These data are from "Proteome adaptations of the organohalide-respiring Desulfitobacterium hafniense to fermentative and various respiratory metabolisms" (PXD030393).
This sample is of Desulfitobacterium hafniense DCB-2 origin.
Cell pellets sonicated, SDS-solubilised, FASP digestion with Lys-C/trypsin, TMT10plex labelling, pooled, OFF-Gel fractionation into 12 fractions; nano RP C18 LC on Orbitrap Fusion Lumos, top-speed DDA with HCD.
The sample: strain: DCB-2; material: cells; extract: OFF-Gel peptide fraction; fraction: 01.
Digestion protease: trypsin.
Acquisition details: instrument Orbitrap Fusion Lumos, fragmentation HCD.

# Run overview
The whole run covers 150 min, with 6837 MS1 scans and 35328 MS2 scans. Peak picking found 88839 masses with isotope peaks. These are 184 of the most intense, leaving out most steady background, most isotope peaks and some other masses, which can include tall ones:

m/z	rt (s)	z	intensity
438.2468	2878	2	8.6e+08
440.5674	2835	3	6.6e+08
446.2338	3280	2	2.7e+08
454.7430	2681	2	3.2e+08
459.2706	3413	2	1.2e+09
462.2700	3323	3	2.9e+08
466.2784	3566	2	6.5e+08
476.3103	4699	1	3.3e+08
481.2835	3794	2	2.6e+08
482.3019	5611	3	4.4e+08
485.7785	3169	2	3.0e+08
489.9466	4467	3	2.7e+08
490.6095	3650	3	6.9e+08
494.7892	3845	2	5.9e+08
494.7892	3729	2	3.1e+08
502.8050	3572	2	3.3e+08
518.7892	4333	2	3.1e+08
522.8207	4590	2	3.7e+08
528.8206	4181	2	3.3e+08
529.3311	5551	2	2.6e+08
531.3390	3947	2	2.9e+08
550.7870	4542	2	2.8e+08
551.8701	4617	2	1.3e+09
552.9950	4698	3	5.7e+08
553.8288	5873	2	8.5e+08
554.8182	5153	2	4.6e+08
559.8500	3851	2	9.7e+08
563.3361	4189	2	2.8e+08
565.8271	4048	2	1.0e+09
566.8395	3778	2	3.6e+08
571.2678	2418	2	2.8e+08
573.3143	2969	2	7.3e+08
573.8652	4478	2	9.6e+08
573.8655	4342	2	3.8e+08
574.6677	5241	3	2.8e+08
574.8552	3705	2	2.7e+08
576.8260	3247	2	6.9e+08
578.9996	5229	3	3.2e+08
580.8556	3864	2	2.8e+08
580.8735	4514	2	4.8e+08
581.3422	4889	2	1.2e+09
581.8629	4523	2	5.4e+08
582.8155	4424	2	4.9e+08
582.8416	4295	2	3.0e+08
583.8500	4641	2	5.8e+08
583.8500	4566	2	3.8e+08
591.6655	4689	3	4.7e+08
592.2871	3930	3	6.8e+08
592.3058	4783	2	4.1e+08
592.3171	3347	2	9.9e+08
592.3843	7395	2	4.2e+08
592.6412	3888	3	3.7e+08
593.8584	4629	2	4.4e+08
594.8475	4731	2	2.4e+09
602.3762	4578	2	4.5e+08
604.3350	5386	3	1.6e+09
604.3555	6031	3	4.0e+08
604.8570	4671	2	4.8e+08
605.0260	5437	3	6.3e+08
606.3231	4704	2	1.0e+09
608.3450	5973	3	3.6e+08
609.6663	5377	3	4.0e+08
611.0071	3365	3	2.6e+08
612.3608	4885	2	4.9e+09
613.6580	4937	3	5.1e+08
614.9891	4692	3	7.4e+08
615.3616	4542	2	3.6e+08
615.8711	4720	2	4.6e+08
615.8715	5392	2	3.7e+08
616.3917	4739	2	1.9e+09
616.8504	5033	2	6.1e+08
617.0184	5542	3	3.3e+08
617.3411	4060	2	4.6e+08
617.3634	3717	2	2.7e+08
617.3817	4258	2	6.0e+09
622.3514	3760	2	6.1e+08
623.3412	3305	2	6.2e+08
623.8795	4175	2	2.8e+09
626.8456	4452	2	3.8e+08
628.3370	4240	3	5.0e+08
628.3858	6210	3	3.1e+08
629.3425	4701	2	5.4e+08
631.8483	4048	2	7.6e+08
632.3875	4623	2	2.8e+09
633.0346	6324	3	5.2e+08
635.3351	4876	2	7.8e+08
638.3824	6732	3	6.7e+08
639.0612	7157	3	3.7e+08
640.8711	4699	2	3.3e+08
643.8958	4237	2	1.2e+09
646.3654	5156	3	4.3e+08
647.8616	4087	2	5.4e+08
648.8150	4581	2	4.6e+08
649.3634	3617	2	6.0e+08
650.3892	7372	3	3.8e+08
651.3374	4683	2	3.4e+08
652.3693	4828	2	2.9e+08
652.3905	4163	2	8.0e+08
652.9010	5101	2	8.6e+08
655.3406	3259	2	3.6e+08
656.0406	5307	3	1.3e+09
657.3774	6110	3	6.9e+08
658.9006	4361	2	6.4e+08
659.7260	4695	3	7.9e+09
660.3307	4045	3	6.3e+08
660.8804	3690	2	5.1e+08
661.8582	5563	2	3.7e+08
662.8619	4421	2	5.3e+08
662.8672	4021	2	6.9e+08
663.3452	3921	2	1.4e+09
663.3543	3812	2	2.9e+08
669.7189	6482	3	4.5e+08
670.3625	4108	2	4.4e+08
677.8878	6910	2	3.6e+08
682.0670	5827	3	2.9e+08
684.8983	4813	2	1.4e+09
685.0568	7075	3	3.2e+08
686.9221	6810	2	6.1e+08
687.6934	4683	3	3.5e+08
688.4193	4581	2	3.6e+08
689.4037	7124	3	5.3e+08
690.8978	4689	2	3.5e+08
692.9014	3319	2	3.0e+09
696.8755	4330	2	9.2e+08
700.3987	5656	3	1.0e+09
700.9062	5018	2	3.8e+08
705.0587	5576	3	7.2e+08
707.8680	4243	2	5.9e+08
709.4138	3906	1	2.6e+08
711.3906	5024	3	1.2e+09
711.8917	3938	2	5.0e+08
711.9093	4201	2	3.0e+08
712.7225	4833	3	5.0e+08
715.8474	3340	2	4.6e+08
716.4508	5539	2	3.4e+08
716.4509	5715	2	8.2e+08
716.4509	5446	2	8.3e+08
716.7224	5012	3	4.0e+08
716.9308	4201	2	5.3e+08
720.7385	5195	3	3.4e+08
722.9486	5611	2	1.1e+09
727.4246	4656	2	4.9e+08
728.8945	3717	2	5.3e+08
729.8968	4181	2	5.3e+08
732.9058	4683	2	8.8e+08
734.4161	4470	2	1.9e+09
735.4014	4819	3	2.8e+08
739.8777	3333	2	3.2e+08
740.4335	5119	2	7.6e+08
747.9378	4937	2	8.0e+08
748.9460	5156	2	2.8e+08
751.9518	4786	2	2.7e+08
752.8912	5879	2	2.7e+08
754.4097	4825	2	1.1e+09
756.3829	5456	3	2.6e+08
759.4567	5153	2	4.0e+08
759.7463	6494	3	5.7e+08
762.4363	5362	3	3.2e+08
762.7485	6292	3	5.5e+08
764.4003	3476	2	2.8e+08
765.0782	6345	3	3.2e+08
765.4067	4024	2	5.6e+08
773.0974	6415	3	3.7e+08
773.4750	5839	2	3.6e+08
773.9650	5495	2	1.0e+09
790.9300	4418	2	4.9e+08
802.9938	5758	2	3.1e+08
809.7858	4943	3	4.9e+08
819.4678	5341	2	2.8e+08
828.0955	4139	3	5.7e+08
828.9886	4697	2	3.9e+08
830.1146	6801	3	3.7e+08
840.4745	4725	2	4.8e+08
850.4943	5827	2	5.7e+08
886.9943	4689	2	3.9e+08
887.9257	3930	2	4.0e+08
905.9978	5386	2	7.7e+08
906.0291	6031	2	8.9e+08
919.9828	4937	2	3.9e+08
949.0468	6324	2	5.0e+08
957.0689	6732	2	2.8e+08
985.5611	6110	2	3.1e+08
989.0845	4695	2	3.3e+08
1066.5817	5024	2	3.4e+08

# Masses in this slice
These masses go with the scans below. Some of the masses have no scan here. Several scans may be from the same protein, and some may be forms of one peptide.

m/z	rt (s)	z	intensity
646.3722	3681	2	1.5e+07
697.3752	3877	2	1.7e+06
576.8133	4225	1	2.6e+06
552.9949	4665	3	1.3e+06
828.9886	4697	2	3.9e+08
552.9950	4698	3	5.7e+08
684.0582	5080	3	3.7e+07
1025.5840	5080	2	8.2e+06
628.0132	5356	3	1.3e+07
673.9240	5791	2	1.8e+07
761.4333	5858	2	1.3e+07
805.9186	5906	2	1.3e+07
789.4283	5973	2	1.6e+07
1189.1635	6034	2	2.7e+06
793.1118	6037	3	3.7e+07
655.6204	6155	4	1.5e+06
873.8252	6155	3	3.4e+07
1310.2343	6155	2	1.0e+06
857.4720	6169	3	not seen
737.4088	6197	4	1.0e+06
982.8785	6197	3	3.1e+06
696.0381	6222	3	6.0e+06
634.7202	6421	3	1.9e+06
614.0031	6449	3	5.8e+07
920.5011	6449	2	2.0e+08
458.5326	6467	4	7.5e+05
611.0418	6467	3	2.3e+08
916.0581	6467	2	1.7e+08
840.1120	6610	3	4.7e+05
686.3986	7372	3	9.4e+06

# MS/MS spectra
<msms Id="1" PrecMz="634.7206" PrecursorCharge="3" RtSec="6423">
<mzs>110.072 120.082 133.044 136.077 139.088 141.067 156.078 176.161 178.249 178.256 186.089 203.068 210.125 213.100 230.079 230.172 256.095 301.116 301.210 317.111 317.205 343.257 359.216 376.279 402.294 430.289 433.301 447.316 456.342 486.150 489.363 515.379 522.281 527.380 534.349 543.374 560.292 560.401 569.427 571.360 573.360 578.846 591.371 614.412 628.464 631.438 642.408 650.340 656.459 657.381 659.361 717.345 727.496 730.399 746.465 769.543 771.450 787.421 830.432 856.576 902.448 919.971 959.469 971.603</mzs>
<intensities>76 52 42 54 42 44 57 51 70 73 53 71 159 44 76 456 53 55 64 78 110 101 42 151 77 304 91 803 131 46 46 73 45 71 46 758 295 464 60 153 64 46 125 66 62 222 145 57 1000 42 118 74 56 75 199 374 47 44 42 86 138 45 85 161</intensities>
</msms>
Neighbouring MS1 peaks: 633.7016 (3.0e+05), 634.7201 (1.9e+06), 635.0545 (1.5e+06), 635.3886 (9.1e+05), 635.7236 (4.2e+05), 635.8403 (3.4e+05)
Call: [TMT6plex]-SLLLLSDNADALK[TMT6plex]A - 0.99
From: CO dehydrogenase/acetyl-CoA synthase delta subunit, TIM barrel (Dhaf_2796, B8FXA1)
Fragment ions:
- 186.09: internal-NA
- 203.07: internal-SD
- 230.08: internal-DN
- 230.17: tag ion
- 301.12: internal-DNA
- 317.11: internal-SDN
- 317.21: b1
- 402.29: a2
- 430.29: b2
- 447.32: y2
- 515.38: a3
- 543.37: b3
- 560.40: y3
- 614.41: y4-17
- 628.46: a4
- 631.44: y4
- 656.46: b4
- 746.47: y5
- 769.54: b5
- 856.58: b6
- 971.60: b7

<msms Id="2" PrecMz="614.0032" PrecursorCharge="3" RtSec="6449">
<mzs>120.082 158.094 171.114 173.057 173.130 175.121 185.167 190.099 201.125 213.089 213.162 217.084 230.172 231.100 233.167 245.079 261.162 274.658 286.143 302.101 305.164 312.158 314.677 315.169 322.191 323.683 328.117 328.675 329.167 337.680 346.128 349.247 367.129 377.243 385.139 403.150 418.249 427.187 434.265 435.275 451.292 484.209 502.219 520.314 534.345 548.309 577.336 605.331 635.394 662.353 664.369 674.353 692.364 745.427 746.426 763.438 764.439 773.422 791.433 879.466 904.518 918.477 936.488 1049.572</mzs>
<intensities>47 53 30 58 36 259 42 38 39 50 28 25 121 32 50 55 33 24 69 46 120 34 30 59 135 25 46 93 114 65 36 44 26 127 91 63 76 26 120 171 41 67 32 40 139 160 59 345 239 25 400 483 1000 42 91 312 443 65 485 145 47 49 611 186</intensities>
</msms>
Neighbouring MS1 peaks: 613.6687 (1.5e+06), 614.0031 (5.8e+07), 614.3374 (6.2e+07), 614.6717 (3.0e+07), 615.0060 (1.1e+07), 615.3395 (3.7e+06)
Call: [TMT6plex]-FGNGSVLGDETVLFR - 0.99
From: CO dehydrogenase/acetyl-CoA synthase delta subunit, TIM barrel (Dhaf_2796, B8FXA1)
Fragment ions:
- 120.08: immonium F
- 158.09: y1-17
- 171.11: internal-LG
- 173.06: internal-GD
- 173.13: internal-TV-28
- 175.12: y1
- 185.17: internal-VL-28
- 201.13: internal-TV
- 213.09: internal-ET-18
- 213.16: internal-VL
- 217.08: internal-DE-28
- 230.17: tag ion
- 231.10: internal-ET
- 233.17: internal-LF-28
- 245.08: internal-DE
- 261.16: internal-LF
- 286.14: internal-LGD
- 302.10: internal-GDE
- 305.16: y2-17
- 322.19: y2
- 328.12: internal-DET-18
- 346.13: internal-DET
- 349.25: a1
- 377.24: b1
- 403.15: internal-GDET
- 418.25: y3-17
- 434.27: b2
- 435.28: y3
- 520.31: a3
- 534.35: y4
- 548.31: b3
- 577.34: a4
- 605.33: b4
- 635.39: y5
- 664.37: a5
- 674.35: b5-18
- 692.36: b5
- 746.43: y6-18
- 763.44: a6
- 764.44: y6
- 773.42: b6-18
- 791.43: b6
- 879.47: y7
- 904.52: b7
- 918.48: y8-18
- 936.49: y8
- 1049.57: y9

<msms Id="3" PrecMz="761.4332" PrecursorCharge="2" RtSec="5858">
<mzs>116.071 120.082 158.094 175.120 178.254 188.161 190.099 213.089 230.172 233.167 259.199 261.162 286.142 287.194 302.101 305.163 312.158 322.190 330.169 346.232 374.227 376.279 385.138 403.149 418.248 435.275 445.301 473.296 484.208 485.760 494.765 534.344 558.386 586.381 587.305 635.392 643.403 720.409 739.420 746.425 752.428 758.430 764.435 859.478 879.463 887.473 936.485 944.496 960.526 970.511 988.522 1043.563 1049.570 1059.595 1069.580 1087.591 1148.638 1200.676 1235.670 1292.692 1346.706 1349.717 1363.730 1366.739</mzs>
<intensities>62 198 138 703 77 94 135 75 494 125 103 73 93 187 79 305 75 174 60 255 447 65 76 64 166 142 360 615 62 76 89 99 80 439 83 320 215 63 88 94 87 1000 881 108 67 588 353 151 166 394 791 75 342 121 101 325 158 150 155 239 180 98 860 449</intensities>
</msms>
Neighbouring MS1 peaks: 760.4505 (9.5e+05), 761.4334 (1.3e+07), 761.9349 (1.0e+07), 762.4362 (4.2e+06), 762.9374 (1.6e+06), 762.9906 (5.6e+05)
Against scan 2, the neutral mass is about 318.14 Da lighter. The peaks in common include that scan's y2, y3, y4, y5, y6, y7, y8 and y9. Moved by the same mass: that scan's b4 to 287.19 (b1 here), b5 to 374.23 (b2 here), b6 to 473.30 (b3 here), b7 to 586.38 (b4 here).
Call: [TMT6plex]-GSVLGDETVLFR - 0.99
From: CO dehydrogenase/acetyl-CoA synthase delta subunit, TIM barrel (Dhaf_2796, B8FXA1)
Fragment ions:
- 120.08: immonium F
- 158.09: y1-17
- 175.12: y1
- 230.17: tag ion
- 233.17: internal-LF-28
- 259.20: a1
- 261.16: internal-LF
- 286.14: internal-LGD
- 287.19: b1
- 302.10: internal-GDE
- 305.16: y2-17
- 312.16: internal-ETV-18
- 322.19: y2
- 330.17: internal-ETV
- 346.23: a2
- 374.23: b2
- 403.15: internal-GDET
- 418.25: y3-17
- 435.28: y3
- 445.30: a3
- 473.30: b3
- 534.34: y4
- 558.39: a4
- 586.38: b4
- 635.39: y5
- 643.40: b5
- 746.43: y6-18
- 752.43: parent-18^2
- 758.43: b6
- 764.44: y6
- 859.48: a7
- 879.46: y7
- 887.47: b7
- 936.49: y8
- 960.53: a8
- 970.51: b8-18
- 988.52: b8
- 1049.57: y9
- 1059.60: a9
- 1069.58: b9-18
- 1087.59: b9
- 1148.64: y10
- 1200.68: b10
- 1235.67: y11

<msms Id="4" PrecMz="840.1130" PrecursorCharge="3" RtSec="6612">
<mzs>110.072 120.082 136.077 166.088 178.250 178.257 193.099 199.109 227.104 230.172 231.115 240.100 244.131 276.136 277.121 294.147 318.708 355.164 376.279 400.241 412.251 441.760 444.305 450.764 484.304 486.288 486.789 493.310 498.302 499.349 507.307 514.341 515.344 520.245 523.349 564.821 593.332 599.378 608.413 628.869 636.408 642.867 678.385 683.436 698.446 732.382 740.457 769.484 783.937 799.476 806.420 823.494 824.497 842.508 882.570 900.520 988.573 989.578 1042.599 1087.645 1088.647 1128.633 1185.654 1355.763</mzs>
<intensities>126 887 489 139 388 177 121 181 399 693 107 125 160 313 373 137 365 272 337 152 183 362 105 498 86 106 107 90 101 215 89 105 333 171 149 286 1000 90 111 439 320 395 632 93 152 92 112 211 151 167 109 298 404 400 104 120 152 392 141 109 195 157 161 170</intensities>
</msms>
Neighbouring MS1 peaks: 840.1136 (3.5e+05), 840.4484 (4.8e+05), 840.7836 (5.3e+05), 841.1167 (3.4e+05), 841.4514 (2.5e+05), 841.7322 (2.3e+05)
Call: [TMT6plex]-VGLHYTIDGVAVIEASGSPEQF - 0.99
From: CO dehydrogenase/acetyl-CoA synthase delta subunit, TIM barrel (Dhaf_2796, B8FXA1)
Fragment ions:
- 110.07: immonium H
- 120.08: immonium F
- 136.08: immonium Y
- 166.09: y1
- 199.11: internal-PE-28
- 227.10: internal-PE
- 230.17: tag ion
- 276.14: y2-18
- 277.12: y2-17
- 294.15: y2
- 318.71: b4^2
- 355.16: internal-PEQ
- 400.24: b5^2
- 441.76: b6-18^2
- 450.76: b6^2
- 498.30: b7-18^2
- 499.35: b3
- 507.31: b7^2
- 520.25: y4
- 564.82: b8^2
- 593.33: b9^2
- 608.41: a4
- 636.41: b4
- 642.87: b10^2
- 678.39: b11^2
- 799.48: b5
- 900.52: b6
- 1128.63: b8
- 1185.65: b9
- 1355.76: b11

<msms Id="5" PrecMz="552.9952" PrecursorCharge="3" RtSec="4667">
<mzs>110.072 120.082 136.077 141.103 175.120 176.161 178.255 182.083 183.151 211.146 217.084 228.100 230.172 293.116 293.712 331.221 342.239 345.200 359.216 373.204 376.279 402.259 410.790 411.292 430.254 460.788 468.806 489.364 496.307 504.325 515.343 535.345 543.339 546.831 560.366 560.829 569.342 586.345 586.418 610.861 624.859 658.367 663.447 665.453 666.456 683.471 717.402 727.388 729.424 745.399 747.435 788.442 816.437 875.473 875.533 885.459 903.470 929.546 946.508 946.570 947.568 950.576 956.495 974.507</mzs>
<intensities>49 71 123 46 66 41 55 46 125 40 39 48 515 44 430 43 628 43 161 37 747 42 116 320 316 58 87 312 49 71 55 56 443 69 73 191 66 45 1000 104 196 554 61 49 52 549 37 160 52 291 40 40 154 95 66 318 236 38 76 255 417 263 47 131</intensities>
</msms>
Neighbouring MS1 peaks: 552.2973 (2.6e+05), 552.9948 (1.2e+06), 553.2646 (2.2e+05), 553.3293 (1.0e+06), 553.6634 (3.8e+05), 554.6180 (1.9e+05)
Call: [TMT6plex]-EALDSASAPPIK[TMT6plex] - 0.99
From: CO dehydrogenase/acetyl-CoA synthase delta subunit, TIM barrel (Dhaf_2796, B8FXA1)
Fragment ions:
- 183.15: internal-PI-28
- 211.15: internal-PI
- 230.17: tag ion
- 293.71: y3^2
- 331.22: a1
- 342.24: y4^2
- 359.22: b1
- 376.28: y1
- 402.26: a2
- 430.25: b2
- 489.36: y2
- 515.34: a3
- 543.34: b3
- 586.42: y3
- 658.37: b4
- 683.47: y4
- 717.40: a5
- 727.39: b5-18
- 745.40: b5
- 788.44: a6
- 816.44: b6
- 875.47: a7
- 885.46: b7-18
- 903.47: b7
- 946.51: a8
- 956.50: b8-18
- 974.51: b8

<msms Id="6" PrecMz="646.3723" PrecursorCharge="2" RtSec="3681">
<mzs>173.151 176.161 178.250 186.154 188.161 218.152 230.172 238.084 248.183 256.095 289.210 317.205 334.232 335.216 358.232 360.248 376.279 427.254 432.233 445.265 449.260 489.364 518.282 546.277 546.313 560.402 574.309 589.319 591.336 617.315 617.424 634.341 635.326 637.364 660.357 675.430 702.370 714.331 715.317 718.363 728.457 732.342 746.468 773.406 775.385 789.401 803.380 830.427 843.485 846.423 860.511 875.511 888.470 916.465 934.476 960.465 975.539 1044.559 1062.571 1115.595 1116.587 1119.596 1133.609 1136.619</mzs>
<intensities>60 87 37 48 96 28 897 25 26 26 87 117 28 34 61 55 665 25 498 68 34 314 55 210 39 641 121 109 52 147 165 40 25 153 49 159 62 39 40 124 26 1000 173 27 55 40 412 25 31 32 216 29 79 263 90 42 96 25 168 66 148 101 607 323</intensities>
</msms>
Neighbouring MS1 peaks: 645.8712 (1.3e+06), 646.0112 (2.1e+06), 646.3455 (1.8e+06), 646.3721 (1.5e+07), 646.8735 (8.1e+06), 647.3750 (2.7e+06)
Call: [TMT6plex]-SDNADALK[TMT6plex] - 0.99
From: CO dehydrogenase/acetyl-CoA synthase delta subunit, TIM barrel (Dhaf_2796, B8FXA1)
Fragment ions:
- 230.17: tag ion
- 289.21: a1
- 317.21: b1
- 376.28: y1
- 432.23: b2
- 489.36: y2
- 518.28: a3
- 546.28: b3
- 560.40: y3
- 589.32: a4
- 617.32: b4
- 637.36: parent-18^2
- 675.43: y4
- 714.33: b5-18
- 715.32: b5-17
- 728.46: y5-18
- 732.34: b5
- 746.47: y5
- 775.39: a6
- 803.38: b6
- 843.49: y6-17
- 860.51: y6
- 888.47: a7
- 916.47: b7
- 975.54: y7

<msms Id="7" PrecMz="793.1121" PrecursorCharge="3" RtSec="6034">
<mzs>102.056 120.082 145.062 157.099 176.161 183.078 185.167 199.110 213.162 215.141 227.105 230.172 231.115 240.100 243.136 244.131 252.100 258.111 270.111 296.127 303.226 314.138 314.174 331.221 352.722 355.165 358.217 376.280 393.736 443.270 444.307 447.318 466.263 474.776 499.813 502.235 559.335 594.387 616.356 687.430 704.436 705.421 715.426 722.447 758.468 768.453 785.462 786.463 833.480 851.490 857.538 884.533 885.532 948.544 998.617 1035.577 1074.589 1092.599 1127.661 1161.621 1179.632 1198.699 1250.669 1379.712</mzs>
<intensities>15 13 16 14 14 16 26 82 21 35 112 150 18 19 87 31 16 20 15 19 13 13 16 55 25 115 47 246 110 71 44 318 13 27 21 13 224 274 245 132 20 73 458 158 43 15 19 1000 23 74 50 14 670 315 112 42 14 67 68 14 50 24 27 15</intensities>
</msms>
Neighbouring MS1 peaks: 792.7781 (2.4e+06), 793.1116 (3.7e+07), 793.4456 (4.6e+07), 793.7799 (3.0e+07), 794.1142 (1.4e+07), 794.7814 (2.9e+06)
Call: [TMT6plex]-TIDGVAVIEASGSPEQFAK[TMT6plex] - 0.99
From: CO dehydrogenase/acetyl-CoA synthase delta subunit, TIM barrel (Dhaf_2796, B8FXA1)
Fragment ions:
- 102.06: immonium E
- 120.08: immonium F
- 145.06: internal-SG
- 157.10: internal-GV
- 185.17: internal-VI-28
- 199.11: internal-PE-28
- 213.16: internal-VI
- 215.14: internal-IE-28
- 227.11: internal-PE
- 230.17: tag ion
- 240.10: internal-EQ-18
- 243.14: internal-IE
- 258.11: internal-EQ
- 296.13: internal-SPE-18
- 303.23: a1
- 314.14: internal-SPE
- 314.17: internal-IEA
- 331.22: b1
- 355.17: internal-PEQ
- 376.28: y1
- 444.31: b2
- 447.32: y2
- 466.26: y6-17^2
- 474.78: y6^2
- 502.24: internal-PEQF
- 559.34: b3
- 594.39: y3
- 616.36: b4
- 687.43: a5
- 704.44: y4-18
- 705.42: y4-17
- 715.43: b5
- 722.45: y4
- 758.47: a6
- 768.45: b6-18
- 786.46: b6
- 833.48: y5-18
- 851.49: y5
- 857.54: a7
- 885.53: b7
- 948.54: y6
- 998.62: b8
- 1035.58: y7
- 1074.59: y8-18
- 1092.60: y8
- 1127.66: b9
- 1161.62: y9-18
- 1179.63: y9
- 1198.70: b10
- 1250.67: y10
- 1379.71: y11

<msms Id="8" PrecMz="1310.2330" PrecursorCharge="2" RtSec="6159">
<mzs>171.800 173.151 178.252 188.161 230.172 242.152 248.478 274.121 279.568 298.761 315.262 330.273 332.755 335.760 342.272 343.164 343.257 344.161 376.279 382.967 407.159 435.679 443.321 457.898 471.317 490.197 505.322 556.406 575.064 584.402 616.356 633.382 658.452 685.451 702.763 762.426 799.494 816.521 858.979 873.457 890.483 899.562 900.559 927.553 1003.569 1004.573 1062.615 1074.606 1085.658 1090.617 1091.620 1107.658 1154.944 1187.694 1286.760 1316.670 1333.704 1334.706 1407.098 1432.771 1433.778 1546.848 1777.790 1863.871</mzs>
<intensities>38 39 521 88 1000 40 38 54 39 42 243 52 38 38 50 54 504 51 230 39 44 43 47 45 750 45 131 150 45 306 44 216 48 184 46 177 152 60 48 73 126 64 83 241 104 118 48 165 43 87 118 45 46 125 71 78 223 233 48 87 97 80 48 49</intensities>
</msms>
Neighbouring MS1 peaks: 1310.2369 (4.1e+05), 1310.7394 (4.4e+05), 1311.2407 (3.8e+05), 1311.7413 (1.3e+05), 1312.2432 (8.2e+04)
Call: [TMT6plex]-IQITNQYQDVLALQEQEK[TMT6plex] - 0.99
From: Outer membrane efflux protein (Dhaf_4479, B8FWI2)
Fragment ions:
- 230.17: tag ion
- 242.15: internal-QI
- 315.26: a1
- 343.16: internal-QDV
- 343.26: b1
- 344.16: internal-TNQ
- 376.28: y1
- 407.16: internal-YQD
- 443.32: a2
- 471.32: b2
- 505.32: y2
- 556.41: a3
- 584.40: b3
- 616.36: y3-17
- 633.38: y3
- 685.45: b4
- 762.43: y4
- 799.49: b5
- 873.46: y5-17
- 890.48: y5
- 899.56: a6
- 927.55: b6
- 1003.57: y6
- 1004.57: y6 isotope
- 1074.61: y7
- 1090.62: b7
- 1091.62: b7 isotope
- 1187.69: y8
- 1286.76: y9
- 1316.67: b9-17
- 1333.70: b9
- 1334.71: b9 isotope
- 1432.77: b10
- 1433.78: b10 isotope

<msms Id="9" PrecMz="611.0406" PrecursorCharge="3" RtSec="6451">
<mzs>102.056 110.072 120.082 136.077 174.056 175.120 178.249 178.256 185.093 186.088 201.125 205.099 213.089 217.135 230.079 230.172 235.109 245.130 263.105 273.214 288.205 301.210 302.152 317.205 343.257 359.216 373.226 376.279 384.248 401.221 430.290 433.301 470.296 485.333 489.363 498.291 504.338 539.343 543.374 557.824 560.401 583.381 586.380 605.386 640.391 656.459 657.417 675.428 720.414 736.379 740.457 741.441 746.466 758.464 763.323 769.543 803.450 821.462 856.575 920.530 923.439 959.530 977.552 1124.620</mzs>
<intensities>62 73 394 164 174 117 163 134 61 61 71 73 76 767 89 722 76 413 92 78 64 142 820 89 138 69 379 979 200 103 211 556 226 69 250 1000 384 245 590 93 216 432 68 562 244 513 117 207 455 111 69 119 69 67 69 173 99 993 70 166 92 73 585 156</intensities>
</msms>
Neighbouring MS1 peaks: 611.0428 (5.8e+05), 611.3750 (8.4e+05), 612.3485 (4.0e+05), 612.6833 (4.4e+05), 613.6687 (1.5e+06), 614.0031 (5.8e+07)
Against scan 1, the neutral mass is about 71.04 Da lighter. Recurring here: that scan's b1, b2, b3, b4, b5 and b6. Moved by the same mass: that scan's y2 to 376.28 (y1 here), y3 to 489.36 (y2 here), y4 to 560.40 (y3 here), y5 to 675.43 (y4 here).
Call: [TMT6plex]-SLLLLSDNADALK[TMT6plex] - 0.99
From: CO dehydrogenase/acetyl-CoA synthase delta subunit, TIM barrel (Dhaf_2796, B8FXA1)
Fragment ions:
- 230.17: tag ion
- 317.21: b1
- 376.28: y1
- 430.29: b2
- 489.36: y2
- 543.37: b3
- 560.40: y3
- 656.46: b4
- 657.42: y4-18
- 675.43: y4
- 746.47: y5
- 769.54: b5
- 856.58: b6

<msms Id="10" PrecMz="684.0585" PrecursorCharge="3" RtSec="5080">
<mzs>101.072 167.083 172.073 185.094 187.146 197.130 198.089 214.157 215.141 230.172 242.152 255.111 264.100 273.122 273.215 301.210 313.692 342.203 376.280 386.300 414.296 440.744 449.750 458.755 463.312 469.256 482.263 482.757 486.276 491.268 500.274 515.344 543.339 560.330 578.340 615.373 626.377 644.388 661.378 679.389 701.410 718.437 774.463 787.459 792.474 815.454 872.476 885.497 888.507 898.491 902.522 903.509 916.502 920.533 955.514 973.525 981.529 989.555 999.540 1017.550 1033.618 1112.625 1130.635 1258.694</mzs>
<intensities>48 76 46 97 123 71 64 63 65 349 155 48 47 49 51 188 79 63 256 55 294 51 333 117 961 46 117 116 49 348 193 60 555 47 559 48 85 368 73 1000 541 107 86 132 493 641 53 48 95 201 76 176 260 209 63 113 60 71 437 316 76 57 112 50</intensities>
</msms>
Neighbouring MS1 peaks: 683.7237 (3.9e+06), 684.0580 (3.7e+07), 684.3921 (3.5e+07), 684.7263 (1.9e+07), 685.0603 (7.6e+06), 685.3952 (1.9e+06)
Call: [TMT6plex]-AIETGNTTLQLTDSK[TMT6plex] - 0.99
From: Outer membrane efflux protein (Dhaf_4479, B8FWI2)
Fragment ions:
- 101.07: immonium Q
- 172.07: internal-GN
- 187.15: internal-TL-28
- 197.13: internal-TL-18
- 214.16: internal-LQ-28
- 215.14: internal-TL
- 230.17: tag ion
- 242.15: internal-LQ
- 255.11: internal-TGN-18
- 273.12: internal-TGN
- 273.22: a1
- 301.21: b1
- 376.28: y1
- 386.30: a2
- 414.30: b2
- 463.31: y2
- 515.34: a3
- 543.34: b3
- 560.33: y3-18
- 578.34: y3
- 626.38: b4-18
- 644.39: b4
- 661.38: y4-18
- 679.39: y4
- 701.41: b5
- 774.46: y5-18
- 787.46: a6
- 792.47: y5
- 815.45: b6
- 888.51: a7
- 898.49: b7-18
- 902.52: y6-18
- 903.51: y6-17
- 916.50: b7
- 920.53: y6
- 989.56: a8
- 999.54: b8-18
- 1017.55: b8
- 1033.62: y7
- 1112.63: b9-18
- 1130.64: b9
- 1258.69: b10

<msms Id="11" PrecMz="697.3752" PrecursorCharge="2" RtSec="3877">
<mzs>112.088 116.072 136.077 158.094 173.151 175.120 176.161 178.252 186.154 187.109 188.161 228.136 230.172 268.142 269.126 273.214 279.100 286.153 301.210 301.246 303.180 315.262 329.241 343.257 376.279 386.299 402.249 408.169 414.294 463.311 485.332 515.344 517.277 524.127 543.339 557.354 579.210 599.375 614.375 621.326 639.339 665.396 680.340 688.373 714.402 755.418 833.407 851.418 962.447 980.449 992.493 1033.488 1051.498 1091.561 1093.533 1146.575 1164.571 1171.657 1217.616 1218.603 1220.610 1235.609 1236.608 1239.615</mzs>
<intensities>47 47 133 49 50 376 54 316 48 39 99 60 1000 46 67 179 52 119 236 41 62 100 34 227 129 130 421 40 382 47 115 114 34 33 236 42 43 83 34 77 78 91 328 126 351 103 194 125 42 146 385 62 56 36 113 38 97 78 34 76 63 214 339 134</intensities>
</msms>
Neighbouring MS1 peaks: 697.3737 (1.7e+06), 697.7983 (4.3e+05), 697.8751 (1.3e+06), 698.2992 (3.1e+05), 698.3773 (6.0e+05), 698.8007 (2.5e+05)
Call: [TMT6plex]-AIANDYDVQR - 0.99
From: Outer membrane efflux protein (Dhaf_4479, B8FWI2)
Fragment ions:
- 112.09: immonium R-17
- 136.08: immonium Y
- 158.09: y1-17
- 175.12: y1
- 228.14: internal-VQ
- 230.17: tag ion
- 273.21: a1
- 279.10: internal-DY
- 286.15: y2-17
- 301.21: b1
- 303.18: y2
- 386.30: a2
- 402.25: y3
- 414.29: b2
- 485.33: b3
- 517.28: y4
- 599.38: b4
- 680.34: y5
- 688.37: parent-18^2
- 714.40: b5
- 962.45: y8-18
- 980.45: y8
- 992.49: b7
- 1091.56: b8
- 1093.53: y9

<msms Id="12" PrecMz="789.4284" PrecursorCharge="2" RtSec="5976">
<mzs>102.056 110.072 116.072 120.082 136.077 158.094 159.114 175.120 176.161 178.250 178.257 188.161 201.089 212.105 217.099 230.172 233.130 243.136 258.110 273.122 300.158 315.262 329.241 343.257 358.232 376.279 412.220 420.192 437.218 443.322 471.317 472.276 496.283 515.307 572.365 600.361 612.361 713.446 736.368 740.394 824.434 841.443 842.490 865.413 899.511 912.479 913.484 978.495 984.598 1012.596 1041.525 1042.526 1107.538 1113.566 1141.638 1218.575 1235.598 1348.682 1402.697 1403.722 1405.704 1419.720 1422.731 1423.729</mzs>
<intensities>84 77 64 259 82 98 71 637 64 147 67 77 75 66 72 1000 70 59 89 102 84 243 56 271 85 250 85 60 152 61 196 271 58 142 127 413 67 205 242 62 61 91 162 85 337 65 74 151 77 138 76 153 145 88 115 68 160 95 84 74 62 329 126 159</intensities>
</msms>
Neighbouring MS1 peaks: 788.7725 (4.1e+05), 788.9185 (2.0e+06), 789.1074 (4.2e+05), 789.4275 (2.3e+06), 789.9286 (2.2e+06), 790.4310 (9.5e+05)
Call: [TMT6plex]-LQEIEGLEFDR - 0.99
From: CO dehydrogenase/acetyl-CoA synthase delta subunit, TIM barrel (Dhaf_2796, B8FXA1)
Fragment ions:
- 102.06: immonium E
- 120.08: immonium F
- 158.09: y1-17
- 175.12: y1
- 230.17: tag ion
- 243.14: internal-EI
- 258.11: internal-QE
- 273.12: y2-17
- 300.16: internal-IEG
- 315.26: a1
- 343.26: b1
- 420.19: y3-17
- 437.22: y3
- 443.32: a2
- 471.32: b2
- 572.37: a3
- 600.36: b3
- 713.45: b4
- 736.37: y6
- 842.49: b5
- 865.41: y7
- 899.51: b6
- 978.50: y8
- 984.60: a7
- 1012.60: b7
- 1107.54: y9
- 1141.64: b8
- 1218.58: y10-17
- 1235.60: y10

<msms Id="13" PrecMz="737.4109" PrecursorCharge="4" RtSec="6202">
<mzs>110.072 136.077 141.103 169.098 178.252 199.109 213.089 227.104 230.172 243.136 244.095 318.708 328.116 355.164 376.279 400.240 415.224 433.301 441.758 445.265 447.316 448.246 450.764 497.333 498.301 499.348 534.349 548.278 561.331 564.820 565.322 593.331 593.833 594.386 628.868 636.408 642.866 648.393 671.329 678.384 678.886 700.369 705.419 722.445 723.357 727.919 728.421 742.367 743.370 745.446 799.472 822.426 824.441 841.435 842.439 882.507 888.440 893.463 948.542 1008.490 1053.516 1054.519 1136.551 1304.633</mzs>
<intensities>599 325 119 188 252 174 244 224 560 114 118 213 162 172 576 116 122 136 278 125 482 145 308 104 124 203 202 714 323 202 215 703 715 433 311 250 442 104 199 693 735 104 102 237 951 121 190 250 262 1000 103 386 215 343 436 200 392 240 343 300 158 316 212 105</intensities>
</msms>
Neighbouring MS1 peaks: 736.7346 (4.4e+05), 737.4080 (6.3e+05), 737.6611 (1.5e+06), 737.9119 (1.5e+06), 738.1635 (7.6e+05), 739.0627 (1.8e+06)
Relative to scan 4, this peptide measures about 428.30 Da heavier. Recurring here: scan 4's b4^2, b5, b5^2, b6^2, b8^2, b9^2, b10^2 and b11^2. Moved by the same mass: scan 4's y1 to 594.39 (y3 here), y2 to 722.45 (y4 here), y4 to 948.54 (y6 here).
Call: [TMT6plex]-VGLHYTIDGVAVIEASGSPEQFAK[TMT6plex] - 0.99
From: CO dehydrogenase/acetyl-CoA synthase delta subunit, TIM barrel (Dhaf_2796, B8FXA1)
Fragment ions:
- 110.07: immonium H
- 136.08: immonium Y
- 230.17: tag ion
- 318.71: b4^2
- 355.16: internal-PEQ
- 376.28: y1
- 400.24: b5^2
- 441.76: b6-18^2
- 447.32: y2
- 450.76: b6^2
- 498.30: b7-18^2
- 499.35: b3
- 564.82: b8^2
- 565.32: b8^2 isotope
- 593.33: b9^2
- 593.83: b9^2 isotope
- 594.39: y3
- 636.41: b4
- 642.87: b10^2
- 678.38: b11^2
- 678.89: b11^2 isotope
- 705.42: y4-17
- 722.45: y4
- 727.92: b12^2
- 728.42: b12^2 isotope
- 799.47: b5
- 882.51: b6-18
- 948.54: y6

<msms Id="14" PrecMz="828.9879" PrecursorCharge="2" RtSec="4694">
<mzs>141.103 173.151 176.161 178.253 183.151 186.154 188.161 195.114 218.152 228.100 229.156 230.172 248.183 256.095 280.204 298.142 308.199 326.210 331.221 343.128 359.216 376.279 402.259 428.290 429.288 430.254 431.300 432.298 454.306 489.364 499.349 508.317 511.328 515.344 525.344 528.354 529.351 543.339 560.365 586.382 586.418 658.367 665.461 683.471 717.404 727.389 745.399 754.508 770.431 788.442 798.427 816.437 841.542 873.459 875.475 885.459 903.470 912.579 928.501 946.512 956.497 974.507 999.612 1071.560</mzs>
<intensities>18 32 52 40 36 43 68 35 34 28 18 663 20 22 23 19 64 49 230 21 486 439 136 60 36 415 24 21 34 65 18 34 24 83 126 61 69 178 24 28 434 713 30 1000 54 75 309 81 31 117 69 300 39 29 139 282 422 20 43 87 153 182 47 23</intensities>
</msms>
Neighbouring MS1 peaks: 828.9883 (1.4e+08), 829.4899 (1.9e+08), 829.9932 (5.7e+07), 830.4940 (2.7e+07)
The same neutral mass as scan 5, at another charge and at about the same time. Recurring here: scan 5's b5, b6, b7, b8, y1, y2, y3 and y4.
Call: [TMT6plex]-EALDSASAPPIK[TMT6plex] - 0.99
From: CO dehydrogenase/acetyl-CoA synthase delta subunit, TIM barrel (Dhaf_2796, B8FXA1)
Fragment ions:
- 195.11: internal-PP
- 230.17: tag ion
- 308.20: internal-PPI
- 331.22: a1
- 359.22: b1
- 376.28: y1
- 402.26: a2
- 430.25: b2
- 489.36: y2
- 515.34: a3
- 543.34: b3
- 586.42: y3
- 658.37: b4
- 665.46: y4-18
- 683.47: y4
- 717.40: a5
- 727.39: b5-18
- 745.40: b5
- 754.51: y5
- 788.44: a6
- 798.43: b6-18
- 816.44: b6
- 841.54: y6
- 875.48: a7
- 885.46: b7-18
- 903.47: b7
- 912.58: y7
- 946.51: a8
- 956.50: b8-18
- 974.51: b8
- 999.61: y8
- 1071.56: b9

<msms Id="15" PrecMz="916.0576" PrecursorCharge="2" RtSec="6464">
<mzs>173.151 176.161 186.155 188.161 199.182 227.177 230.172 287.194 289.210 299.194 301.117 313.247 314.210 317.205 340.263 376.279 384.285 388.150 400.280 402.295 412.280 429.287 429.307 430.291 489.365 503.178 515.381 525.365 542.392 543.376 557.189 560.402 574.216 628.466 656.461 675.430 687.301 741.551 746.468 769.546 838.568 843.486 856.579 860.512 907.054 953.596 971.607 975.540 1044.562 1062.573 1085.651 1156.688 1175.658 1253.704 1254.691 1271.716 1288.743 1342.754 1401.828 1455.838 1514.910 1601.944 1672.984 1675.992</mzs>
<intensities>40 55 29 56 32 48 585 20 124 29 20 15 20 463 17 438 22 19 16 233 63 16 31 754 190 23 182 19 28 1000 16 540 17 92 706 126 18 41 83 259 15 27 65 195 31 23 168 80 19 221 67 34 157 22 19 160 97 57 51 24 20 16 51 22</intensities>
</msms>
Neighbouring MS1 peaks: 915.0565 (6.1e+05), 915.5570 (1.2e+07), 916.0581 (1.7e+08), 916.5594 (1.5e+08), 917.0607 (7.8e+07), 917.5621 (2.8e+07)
The same neutral mass as scan 9, at another charge and at about the same time. The peaks in common include that scan's b4, b5, b6, y1, y2, y3, y4 and y5.
Call: [TMT6plex]-SLLLLSDNADALK[TMT6plex] - 0.99
From: CO dehydrogenase/acetyl-CoA synthase delta subunit, TIM barrel (Dhaf_2796, B8FXA1)
Fragment ions:
- 199.18: internal-LL-28
- 227.18: internal-LL
- 230.17: tag ion
- 289.21: a1
- 301.12: internal-DNA
- 314.21: internal-LLS
- 317.21: b1
- 340.26: internal-LLL
- 376.28: y1
- 388.15: internal-SDNA
- 402.30: a2
- 412.28: b2-18
- 430.29: b2
- 489.37: y2
- 515.38: a3
- 525.37: b3-18
- 542.39: y3-18
- 543.38: b3
- 560.40: y3
- 628.47: a4
- 656.46: b4
- 675.43: y4
- 741.55: a5
- 746.47: y5
- 769.55: b5
- 838.57: b6-18
- 843.49: y6-17
- 856.58: b6
- 860.51: y6
- 907.05: parent-18^2
- 953.60: b7-18
- 971.61: b7
- 975.54: y7
- 1044.56: y8-18
- 1062.57: y8
- 1085.65: b8
- 1156.69: b9
- 1175.66: y9
- 1253.70: b10-18
- 1254.69: b10-17
- 1271.72: b10
- 1288.74: y10
- 1342.75: b11
- 1401.83: y11
- 1455.84: b12
- 1514.91: y12

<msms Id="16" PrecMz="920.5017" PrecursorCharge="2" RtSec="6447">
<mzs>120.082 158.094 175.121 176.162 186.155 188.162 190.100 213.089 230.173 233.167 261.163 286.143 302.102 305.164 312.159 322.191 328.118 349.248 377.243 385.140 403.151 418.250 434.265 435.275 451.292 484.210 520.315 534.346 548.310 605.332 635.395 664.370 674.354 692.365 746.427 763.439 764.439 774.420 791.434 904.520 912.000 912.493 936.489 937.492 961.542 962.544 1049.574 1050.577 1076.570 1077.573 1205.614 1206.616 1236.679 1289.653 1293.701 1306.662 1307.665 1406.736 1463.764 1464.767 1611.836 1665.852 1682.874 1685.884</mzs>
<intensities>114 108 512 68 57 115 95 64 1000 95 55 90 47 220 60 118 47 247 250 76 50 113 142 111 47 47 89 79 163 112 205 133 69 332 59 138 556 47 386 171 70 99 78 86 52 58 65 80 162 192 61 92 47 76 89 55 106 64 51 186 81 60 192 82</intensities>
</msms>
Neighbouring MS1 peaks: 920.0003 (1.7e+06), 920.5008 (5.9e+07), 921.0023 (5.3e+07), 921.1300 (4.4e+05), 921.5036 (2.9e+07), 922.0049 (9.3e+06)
The same neutral mass as scan 2, in a different charge state and at about the same time. Shared peaks include that scan's y1, y2, y3, y4, y5, y6, y8 and y9.
Call: [TMT6plex]-FGNGSVLGDETVLFR - 0.99
From: CO dehydrogenase/acetyl-CoA synthase delta subunit, TIM barrel (Dhaf_2796, B8FXA1)
Fragment ions:
- 120.08: immonium F
- 158.09: y1-17
- 175.12: y1
- 230.17: tag ion
- 233.17: internal-LF-28
- 261.16: internal-LF
- 286.14: internal-LGD
- 302.10: internal-GDE
- 305.16: y2-17
- 322.19: y2
- 349.25: a1
- 377.24: b1
- 403.15: internal-GDET
- 418.25: y3-17
- 434.27: b2
- 435.28: y3
- 520.32: a3
- 534.35: y4
- 548.31: b3
- 605.33: b4
- 635.40: y5
- 664.37: a5
- 674.35: b5-18
- 692.37: b5
- 746.43: y6-18
- 763.44: a6
- 764.44: y6
- 791.43: b6
- 904.52: b7
- 936.49: y8
- 937.49: y8 isotope
- 961.54: b8
- 962.54: b8 isotope
- 1049.57: y9
- 1050.58: y9 isotope
- 1076.57: b9
- 1077.57: b9 isotope
- 1205.61: b10
- 1306.66: b11
- 1406.74: y13
- 1463.76: y14

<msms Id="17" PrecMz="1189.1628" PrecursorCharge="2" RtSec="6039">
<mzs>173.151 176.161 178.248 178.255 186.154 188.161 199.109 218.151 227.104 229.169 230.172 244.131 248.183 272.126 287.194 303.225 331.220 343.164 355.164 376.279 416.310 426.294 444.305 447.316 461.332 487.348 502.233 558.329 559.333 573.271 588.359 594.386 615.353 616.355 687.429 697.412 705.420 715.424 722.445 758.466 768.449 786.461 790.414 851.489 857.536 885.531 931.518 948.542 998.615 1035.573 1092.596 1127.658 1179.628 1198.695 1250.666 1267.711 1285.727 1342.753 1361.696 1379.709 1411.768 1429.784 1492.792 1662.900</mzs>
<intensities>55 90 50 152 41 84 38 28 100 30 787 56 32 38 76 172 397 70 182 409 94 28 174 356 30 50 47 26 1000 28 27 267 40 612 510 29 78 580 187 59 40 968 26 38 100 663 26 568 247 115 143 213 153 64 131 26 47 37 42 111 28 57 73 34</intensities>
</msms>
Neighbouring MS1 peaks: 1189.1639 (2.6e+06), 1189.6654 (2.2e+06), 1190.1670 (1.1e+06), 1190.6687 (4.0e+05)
Same neutral mass as scan 7, in a different charge state and at about the same time. Shared peaks include scan 7's y4, y5, y6, y7, y8, y9, y10 and y11.
Call: [TMT6plex]-TIDGVAVIEASGSPEQFAK[TMT6plex] - 0.99
From: CO dehydrogenase/acetyl-CoA synthase delta subunit, TIM barrel (Dhaf_2796, B8FXA1)
Fragment ions:
- 199.11: internal-PE-28
- 227.10: internal-PE
- 230.17: tag ion
- 272.13: internal-DGV
- 303.23: a1
- 331.22: b1
- 343.16: internal-DGVA
- 355.16: internal-PEQ
- 376.28: y1
- 416.31: a2
- 426.29: b2-18
- 444.31: b2
- 447.32: y2
- 502.23: internal-PEQF
- 559.33: b3
- 573.27: internal-PEQFA
- 588.36: a4
- 594.39: y3
- 616.36: b4
- 687.43: a5
- 697.41: b5-18
- 705.42: y4-17
- 715.42: b5
- 722.45: y4
- 758.47: a6
- 768.45: b6-18
- 786.46: b6
- 851.49: y5
- 857.54: a7
- 885.53: b7
- 931.52: y6-17
- 948.54: y6
- 998.62: b8
- 1035.57: y7
- 1092.60: y8
- 1127.66: b9
- 1179.63: y9
- 1198.70: b10
- 1250.67: y10
- 1267.71: b11-18
- 1285.73: b11
- 1342.75: b12
- 1361.70: y11-18
- 1379.71: y11
- 1411.77: b13-18
- 1429.78: b13
- 1492.79: y12
- 1662.90: y14

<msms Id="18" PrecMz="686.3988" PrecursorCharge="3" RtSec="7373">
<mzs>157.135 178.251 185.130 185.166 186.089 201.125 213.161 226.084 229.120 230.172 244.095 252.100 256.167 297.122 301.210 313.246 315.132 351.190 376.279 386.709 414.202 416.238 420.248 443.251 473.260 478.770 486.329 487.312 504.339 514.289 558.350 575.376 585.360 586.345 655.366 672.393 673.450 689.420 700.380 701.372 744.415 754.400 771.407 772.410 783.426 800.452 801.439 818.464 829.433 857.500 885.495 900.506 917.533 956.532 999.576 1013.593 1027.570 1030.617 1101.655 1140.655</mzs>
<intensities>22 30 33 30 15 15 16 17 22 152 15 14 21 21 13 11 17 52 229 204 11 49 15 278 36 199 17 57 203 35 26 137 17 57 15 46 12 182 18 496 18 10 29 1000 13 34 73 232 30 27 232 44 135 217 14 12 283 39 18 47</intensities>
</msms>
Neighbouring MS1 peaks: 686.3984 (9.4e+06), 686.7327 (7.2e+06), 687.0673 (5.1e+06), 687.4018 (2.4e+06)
Call: [TMT6plex]-ADGLDALAALVENAQK[TMT6plex] - 0.99
From: CO dehydrogenase/acetyl-CoA synthase delta subunit, TIM barrel (Dhaf_2796, B8FXA1)
Fragment ions:
- 157.14: internal-AL-28
- 185.13: internal-AL
- 185.17: internal-LV-28
- 186.09: internal-NA
- 201.13: internal-LD-28
- 213.16: internal-LV
- 226.08: internal-EN-18
- 229.12: internal-LD
- 230.17: tag ion
- 244.10: internal-EN
- 256.17: internal-ALA
- 297.12: internal-ENA-18
- 301.21: b1
- 315.13: internal-ENA
- 376.28: y1
- 414.20: internal-VENA
- 416.24: b2
- 473.26: b3
- 486.33: y2-18
- 487.31: y2-17
- 504.34: y2
- 558.35: y3-17
- 575.38: y3
- 586.35: b4
- 672.39: y4-17
- 689.42: y4
- 701.37: b5
- 744.42: a6
- 754.40: b6-18
- 772.41: b6
- 800.45: y5-18
- 801.44: y5-17
- 818.46: y5
- 857.50: a7
- 885.50: b7
- 900.51: y6-17
- 917.53: y6
- 956.53: b8
- 999.58: a9
- 1013.59: y7-17
- 1027.57: b9
- 1030.62: y7
- 1101.66: y8
- 1140.66: b10

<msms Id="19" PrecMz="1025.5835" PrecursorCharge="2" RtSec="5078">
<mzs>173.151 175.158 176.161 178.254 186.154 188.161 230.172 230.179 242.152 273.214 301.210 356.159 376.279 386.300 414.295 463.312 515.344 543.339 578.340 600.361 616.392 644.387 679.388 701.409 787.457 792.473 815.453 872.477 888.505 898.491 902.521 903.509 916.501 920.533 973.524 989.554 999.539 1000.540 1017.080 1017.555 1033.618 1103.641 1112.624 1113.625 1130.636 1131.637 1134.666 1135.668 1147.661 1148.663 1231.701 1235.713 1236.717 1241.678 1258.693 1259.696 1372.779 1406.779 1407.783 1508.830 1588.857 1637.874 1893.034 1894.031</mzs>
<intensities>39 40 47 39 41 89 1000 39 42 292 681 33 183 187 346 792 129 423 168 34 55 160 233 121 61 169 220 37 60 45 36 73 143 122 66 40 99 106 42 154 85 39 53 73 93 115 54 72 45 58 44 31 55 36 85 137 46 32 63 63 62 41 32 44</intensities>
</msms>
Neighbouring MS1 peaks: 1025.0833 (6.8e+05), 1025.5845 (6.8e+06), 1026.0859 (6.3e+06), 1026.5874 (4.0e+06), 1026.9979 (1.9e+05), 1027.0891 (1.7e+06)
The same neutral mass as scan 10, at another charge and at about the same time. Recurring here: that scan's b10, y1, y2, y3, y4, y5, y6 and y7.
Call: [TMT6plex]-AIETGNTTLQLTDSK[TMT6plex] - 0.99
From: Outer membrane efflux protein (Dhaf_4479, B8FWI2)
Fragment ions:
- 230.17: tag ion
- 242.15: internal-LQ
- 273.21: a1
- 301.21: b1
- 376.28: y1
- 386.30: a2
- 414.30: b2
- 463.31: y2
- 515.34: a3
- 543.34: b3
- 578.34: y3
- 616.39: a4
- 644.39: b4
- 679.39: y4
- 701.41: b5
- 787.46: a6
- 792.47: y5
- 815.45: b6
- 888.51: a7
- 898.49: b7-18
- 902.52: y6-18
- 903.51: y6-17
- 916.50: b7
- 920.53: y6
- 989.55: a8
- 999.54: b8-18
- 1000.54: b8-18 isotope
- 1017.08: parent-17^2
- 1017.56: b8
- 1033.62: y7
- 1112.62: b9-18
- 1113.63: b9-18 isotope
- 1130.64: b9
- 1131.64: b9 isotope
- 1134.67: y8
- 1135.67: y8 isotope
- 1235.71: y9
- 1241.68: b10-17
- 1258.69: b10
- 1406.78: y11

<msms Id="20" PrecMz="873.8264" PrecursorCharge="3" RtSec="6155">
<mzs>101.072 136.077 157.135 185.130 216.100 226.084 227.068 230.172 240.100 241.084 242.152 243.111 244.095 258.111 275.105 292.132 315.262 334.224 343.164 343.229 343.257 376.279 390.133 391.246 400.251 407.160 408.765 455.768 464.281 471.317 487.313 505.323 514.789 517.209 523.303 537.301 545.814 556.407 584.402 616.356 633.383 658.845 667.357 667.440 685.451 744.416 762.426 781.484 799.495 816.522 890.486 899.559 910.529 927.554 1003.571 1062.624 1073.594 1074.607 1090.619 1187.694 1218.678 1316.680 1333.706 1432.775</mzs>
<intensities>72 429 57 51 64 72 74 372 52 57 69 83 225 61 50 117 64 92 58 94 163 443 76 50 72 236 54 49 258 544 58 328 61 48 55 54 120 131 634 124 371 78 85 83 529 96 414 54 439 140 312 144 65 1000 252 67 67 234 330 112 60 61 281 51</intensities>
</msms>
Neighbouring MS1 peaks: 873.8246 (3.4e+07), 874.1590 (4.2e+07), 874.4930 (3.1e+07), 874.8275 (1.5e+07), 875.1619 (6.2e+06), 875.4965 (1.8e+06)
Same neutral mass as scan 8, in a different charge state and at about the same time. Shared peaks include that scan's y1, y2, y3, y4, y5, y6, y7 and y8.
Call: [TMT6plex]-IQITNQYQDVLALQEQEK[TMT6plex] - 0.99
From: Outer membrane efflux protein (Dhaf_4479, B8FWI2)
Fragment ions:
- 101.07: immonium Q
- 136.08: immonium Y
- 157.14: internal-LA-28
- 185.13: internal-LA
- 216.10: internal-TN
- 230.17: tag ion
- 240.10: internal-QE-18
- 242.15: internal-QI
- 243.11: internal-NQ
- 244.10: internal-QD
- 258.11: internal-QE
- 292.13: internal-QY
- 315.26: a1
- 343.16: internal-QDV
- 343.26: b1
- 376.28: y1
- 407.16: internal-YQD
- 471.32: b2
- 487.31: y2-18
- 505.32: y2
- 556.41: a3
- 584.40: b3
- 616.36: y3-17
- 633.38: y3
- 667.44: b4-18
- 685.45: b4
- 744.42: y4-18
- 762.43: y4
- 781.48: b5-18
- 799.50: b5
- 890.49: y5
- 899.56: a6
- 910.53: b6-17
- 927.55: b6
- 1003.57: y6
- 1062.62: a7
- 1073.59: b7-17
- 1074.61: y7
- 1090.62: b7
- 1187.69: y8
- 1218.68: b8
- 1316.68: b9-17
- 1333.71: b9
- 1432.78: b10

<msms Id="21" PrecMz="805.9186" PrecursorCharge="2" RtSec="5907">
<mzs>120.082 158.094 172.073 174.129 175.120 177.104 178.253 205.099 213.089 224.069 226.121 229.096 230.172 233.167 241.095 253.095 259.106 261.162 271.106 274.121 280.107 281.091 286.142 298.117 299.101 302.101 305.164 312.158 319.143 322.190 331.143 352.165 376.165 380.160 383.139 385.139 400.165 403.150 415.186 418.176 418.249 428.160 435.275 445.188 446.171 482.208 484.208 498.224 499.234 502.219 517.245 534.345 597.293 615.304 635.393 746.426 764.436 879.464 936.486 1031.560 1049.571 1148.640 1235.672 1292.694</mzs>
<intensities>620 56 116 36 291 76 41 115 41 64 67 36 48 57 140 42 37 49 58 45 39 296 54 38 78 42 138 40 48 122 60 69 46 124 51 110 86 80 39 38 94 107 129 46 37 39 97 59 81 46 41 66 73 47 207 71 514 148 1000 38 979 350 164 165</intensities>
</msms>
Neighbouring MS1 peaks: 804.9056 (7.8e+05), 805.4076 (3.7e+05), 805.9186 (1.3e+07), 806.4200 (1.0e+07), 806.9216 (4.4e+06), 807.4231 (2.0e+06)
Compared with scan 2, the neutral mass is about 229.17 Da lighter. Shared peaks include scan 2's y2, y3, y4, y5, y6, y7, y8 and y9. Moved by the same mass: scan 2's b2 to 205.10, b3 to 319.14, b4 to 376.17.
Call: FGNGSVLGDETVLFR - 0.99
From: CO dehydrogenase/acetyl-CoA synthase delta subunit, TIM barrel (Dhaf_2796, B8FXA1)
Fragment ions:
- 120.08: immonium F
- 158.09: y1-17
- 172.07: internal-GN
- 175.12: y1
- 177.10: a2
- 205.10: b2
- 229.10: internal-GNG
- 233.17: internal-LF-28
- 241.10: internal-NGS-18
- 259.11: internal-NGS
- 261.16: internal-LF
- 286.14: internal-LGD
- 302.10: internal-GDE
- 305.16: y2-17
- 319.14: b3
- 322.19: y2
- 376.17: b4
- 403.15: internal-GDET
- 415.19: internal-LGDE
- 418.25: y3-17
- 435.28: y3
- 445.19: b5-18
- 446.17: b5-17
- 534.35: y4
- 635.39: y5
- 746.43: y6-18
- 764.44: y6
- 879.46: y7
- 936.49: y8
- 1031.56: y9-18
- 1049.57: y9
- 1148.64: y10
- 1235.67: y11
- 1292.69: y12

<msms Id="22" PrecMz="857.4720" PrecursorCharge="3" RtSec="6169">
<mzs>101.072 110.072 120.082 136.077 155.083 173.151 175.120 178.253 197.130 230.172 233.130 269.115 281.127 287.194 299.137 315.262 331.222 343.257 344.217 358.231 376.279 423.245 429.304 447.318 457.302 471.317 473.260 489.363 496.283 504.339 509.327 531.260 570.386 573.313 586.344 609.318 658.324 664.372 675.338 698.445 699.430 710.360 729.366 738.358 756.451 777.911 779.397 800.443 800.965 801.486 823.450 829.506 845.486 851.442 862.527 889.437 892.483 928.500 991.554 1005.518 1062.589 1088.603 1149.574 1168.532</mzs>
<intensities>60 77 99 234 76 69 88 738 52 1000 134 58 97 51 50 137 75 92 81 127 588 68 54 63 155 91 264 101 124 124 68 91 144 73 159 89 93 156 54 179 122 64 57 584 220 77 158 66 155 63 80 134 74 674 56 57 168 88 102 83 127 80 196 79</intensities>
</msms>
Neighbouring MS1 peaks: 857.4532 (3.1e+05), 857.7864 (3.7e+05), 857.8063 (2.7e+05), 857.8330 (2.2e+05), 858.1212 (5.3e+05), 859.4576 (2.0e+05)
Call: unidentified

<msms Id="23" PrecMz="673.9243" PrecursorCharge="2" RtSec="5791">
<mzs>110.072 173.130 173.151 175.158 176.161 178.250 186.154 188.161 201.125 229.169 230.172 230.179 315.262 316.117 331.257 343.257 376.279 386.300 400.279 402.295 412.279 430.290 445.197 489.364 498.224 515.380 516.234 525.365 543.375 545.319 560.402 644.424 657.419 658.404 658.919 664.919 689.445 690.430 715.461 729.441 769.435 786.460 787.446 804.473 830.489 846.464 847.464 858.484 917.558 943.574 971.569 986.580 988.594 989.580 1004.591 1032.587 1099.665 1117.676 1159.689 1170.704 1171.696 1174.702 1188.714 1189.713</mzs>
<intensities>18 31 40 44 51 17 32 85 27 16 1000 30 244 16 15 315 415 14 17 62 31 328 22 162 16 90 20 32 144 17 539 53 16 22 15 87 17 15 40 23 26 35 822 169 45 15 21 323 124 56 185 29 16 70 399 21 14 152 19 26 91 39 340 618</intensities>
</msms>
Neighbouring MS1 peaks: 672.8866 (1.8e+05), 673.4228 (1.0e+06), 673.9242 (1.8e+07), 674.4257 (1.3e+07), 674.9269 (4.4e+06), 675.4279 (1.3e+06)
Call: [TMT6plex]-LSLEDALK[TMT6plex] - 0.99
From: Outer membrane efflux protein (Dhaf_4479, B8FWI2)
Fragment ions:
- 173.13: internal-SL-28
- 201.13: internal-SL
- 230.17: tag ion
- 315.26: a1
- 316.12: internal-EDA
- 343.26: b1
- 376.28: y1
- 402.30: a2
- 412.28: b2-18
- 430.29: b2
- 445.20: internal-SLED
- 489.36: y2
- 515.38: a3
- 525.37: b3-18
- 543.38: b3
- 560.40: y3
- 657.42: y4-18
- 658.40: y4-17
- 664.92: parent-18^2
- 769.44: b5-18
- 786.46: y5-18
- 787.45: b5
- 804.47: y5
- 830.49: a6
- 858.48: b6
- 917.56: y6
- 943.57: a7
- 971.57: b7
- 986.58: y7-18
- 1004.59: y7

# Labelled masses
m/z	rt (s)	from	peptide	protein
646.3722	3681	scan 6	[TMT6plex]-SDNADALK[TMT6plex]	CO dehydrogenase/acetyl-CoA synthase delta subunit, TIM barrel (B8FXA1)
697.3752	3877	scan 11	[TMT6plex]-AIANDYDVQR	Outer membrane efflux protein (B8FWI2)
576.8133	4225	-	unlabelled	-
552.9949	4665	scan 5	[TMT6plex]-EALDSASAPPIK[TMT6plex]	CO dehydrogenase/acetyl-CoA synthase delta subunit, TIM barrel (B8FXA1)
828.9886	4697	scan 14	[TMT6plex]-EALDSASAPPIK[TMT6plex]	CO dehydrogenase/acetyl-CoA synthase delta subunit, TIM barrel (B8FXA1)
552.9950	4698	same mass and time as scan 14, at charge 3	[TMT6plex]-EALDSASAPPIK[TMT6plex]	CO dehydrogenase/acetyl-CoA synthase delta subunit, TIM barrel (B8FXA1)
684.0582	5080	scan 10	[TMT6plex]-AIETGNTTLQLTDSK[TMT6plex]	Outer membrane efflux protein (B8FWI2)
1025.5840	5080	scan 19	[TMT6plex]-AIETGNTTLQLTDSK[TMT6plex]	Outer membrane efflux protein (B8FWI2)
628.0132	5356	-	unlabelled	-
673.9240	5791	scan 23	[TMT6plex]-LSLEDALK[TMT6plex]	Outer membrane efflux protein (B8FWI2)
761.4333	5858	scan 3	[TMT6plex]-GSVLGDETVLFR	CO dehydrogenase/acetyl-CoA synthase delta subunit, TIM barrel (B8FXA1)
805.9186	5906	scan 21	FGNGSVLGDETVLFR	CO dehydrogenase/acetyl-CoA synthase delta subunit, TIM barrel (B8FXA1)
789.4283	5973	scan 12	[TMT6plex]-LQEIEGLEFDR	CO dehydrogenase/acetyl-CoA synthase delta subunit, TIM barrel (B8FXA1)
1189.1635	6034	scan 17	[TMT6plex]-TIDGVAVIEASGSPEQFAK[TMT6plex]	CO dehydrogenase/acetyl-CoA synthase delta subunit, TIM barrel (B8FXA1)
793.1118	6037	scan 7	[TMT6plex]-TIDGVAVIEASGSPEQFAK[TMT6plex]	CO dehydrogenase/acetyl-CoA synthase delta subunit, TIM barrel (B8FXA1)
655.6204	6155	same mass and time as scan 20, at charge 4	[TMT6plex]-IQITNQYQDVLALQEQEK[TMT6plex]	Outer membrane efflux protein (B8FWI2)
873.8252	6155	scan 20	[TMT6plex]-IQITNQYQDVLALQEQEK[TMT6plex]	Outer membrane efflux protein (B8FWI2)
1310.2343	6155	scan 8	[TMT6plex]-IQITNQYQDVLALQEQEK[TMT6plex]	Outer membrane efflux protein (B8FWI2)
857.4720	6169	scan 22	unlabelled	-
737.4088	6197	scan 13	[TMT6plex]-VGLHYTIDGVAVIEASGSPEQFAK[TMT6plex]	CO dehydrogenase/acetyl-CoA synthase delta subunit, TIM barrel (B8FXA1)
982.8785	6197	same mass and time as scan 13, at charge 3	[TMT6plex]-VGLHYTIDGVAVIEASGSPEQFAK[TMT6plex]	CO dehydrogenase/acetyl-CoA synthase delta subunit, TIM barrel (B8FXA1)
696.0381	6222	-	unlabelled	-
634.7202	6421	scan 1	[TMT6plex]-SLLLLSDNADALK[TMT6plex]A	CO dehydrogenase/acetyl-CoA synthase delta subunit, TIM barrel (B8FXA1)
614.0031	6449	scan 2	[TMT6plex]-FGNGSVLGDETVLFR	CO dehydrogenase/acetyl-CoA synthase delta subunit, TIM barrel (B8FXA1)
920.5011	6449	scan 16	[TMT6plex]-FGNGSVLGDETVLFR	CO dehydrogenase/acetyl-CoA synthase delta subunit, TIM barrel (B8FXA1)
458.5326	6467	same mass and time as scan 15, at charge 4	[TMT6plex]-SLLLLSDNADALK[TMT6plex]	CO dehydrogenase/acetyl-CoA synthase delta subunit, TIM barrel (B8FXA1)
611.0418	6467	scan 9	[TMT6plex]-SLLLLSDNADALK[TMT6plex]	CO dehydrogenase/acetyl-CoA synthase delta subunit, TIM barrel (B8FXA1)
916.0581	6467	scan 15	[TMT6plex]-SLLLLSDNADALK[TMT6plex]	CO dehydrogenase/acetyl-CoA synthase delta subunit, TIM barrel (B8FXA1)
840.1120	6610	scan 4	[TMT6plex]-VGLHYTIDGVAVIEASGSPEQF	CO dehydrogenase/acetyl-CoA synthase delta subunit, TIM barrel (B8FXA1)
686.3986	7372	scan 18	[TMT6plex]-ADGLDALAALVENAQK[TMT6plex]	CO dehydrogenase/acetyl-CoA synthase delta subunit, TIM barrel (B8FXA1)

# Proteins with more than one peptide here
- Scans 1, 2, 3, 4, 5, 6, 7, 9, 12, 13, 14, 15, 16, 17, 18 and 21: 11 peptides of CO dehydrogenase/acetyl-CoA synthase delta subunit, TIM barrel (Dhaf_2796, B8FXA1). These scans cover residues 51-62, 66-80, 108-142, 154-167 and 205-220 of its 440 residues.
- Scans 8, 10, 11, 19, 20 and 23: 4 peptides of Outer membrane efflux protein (Dhaf_4479, B8FWI2). These scans cover residues 67-89, 146-163 and 257-266 of its 395 residues.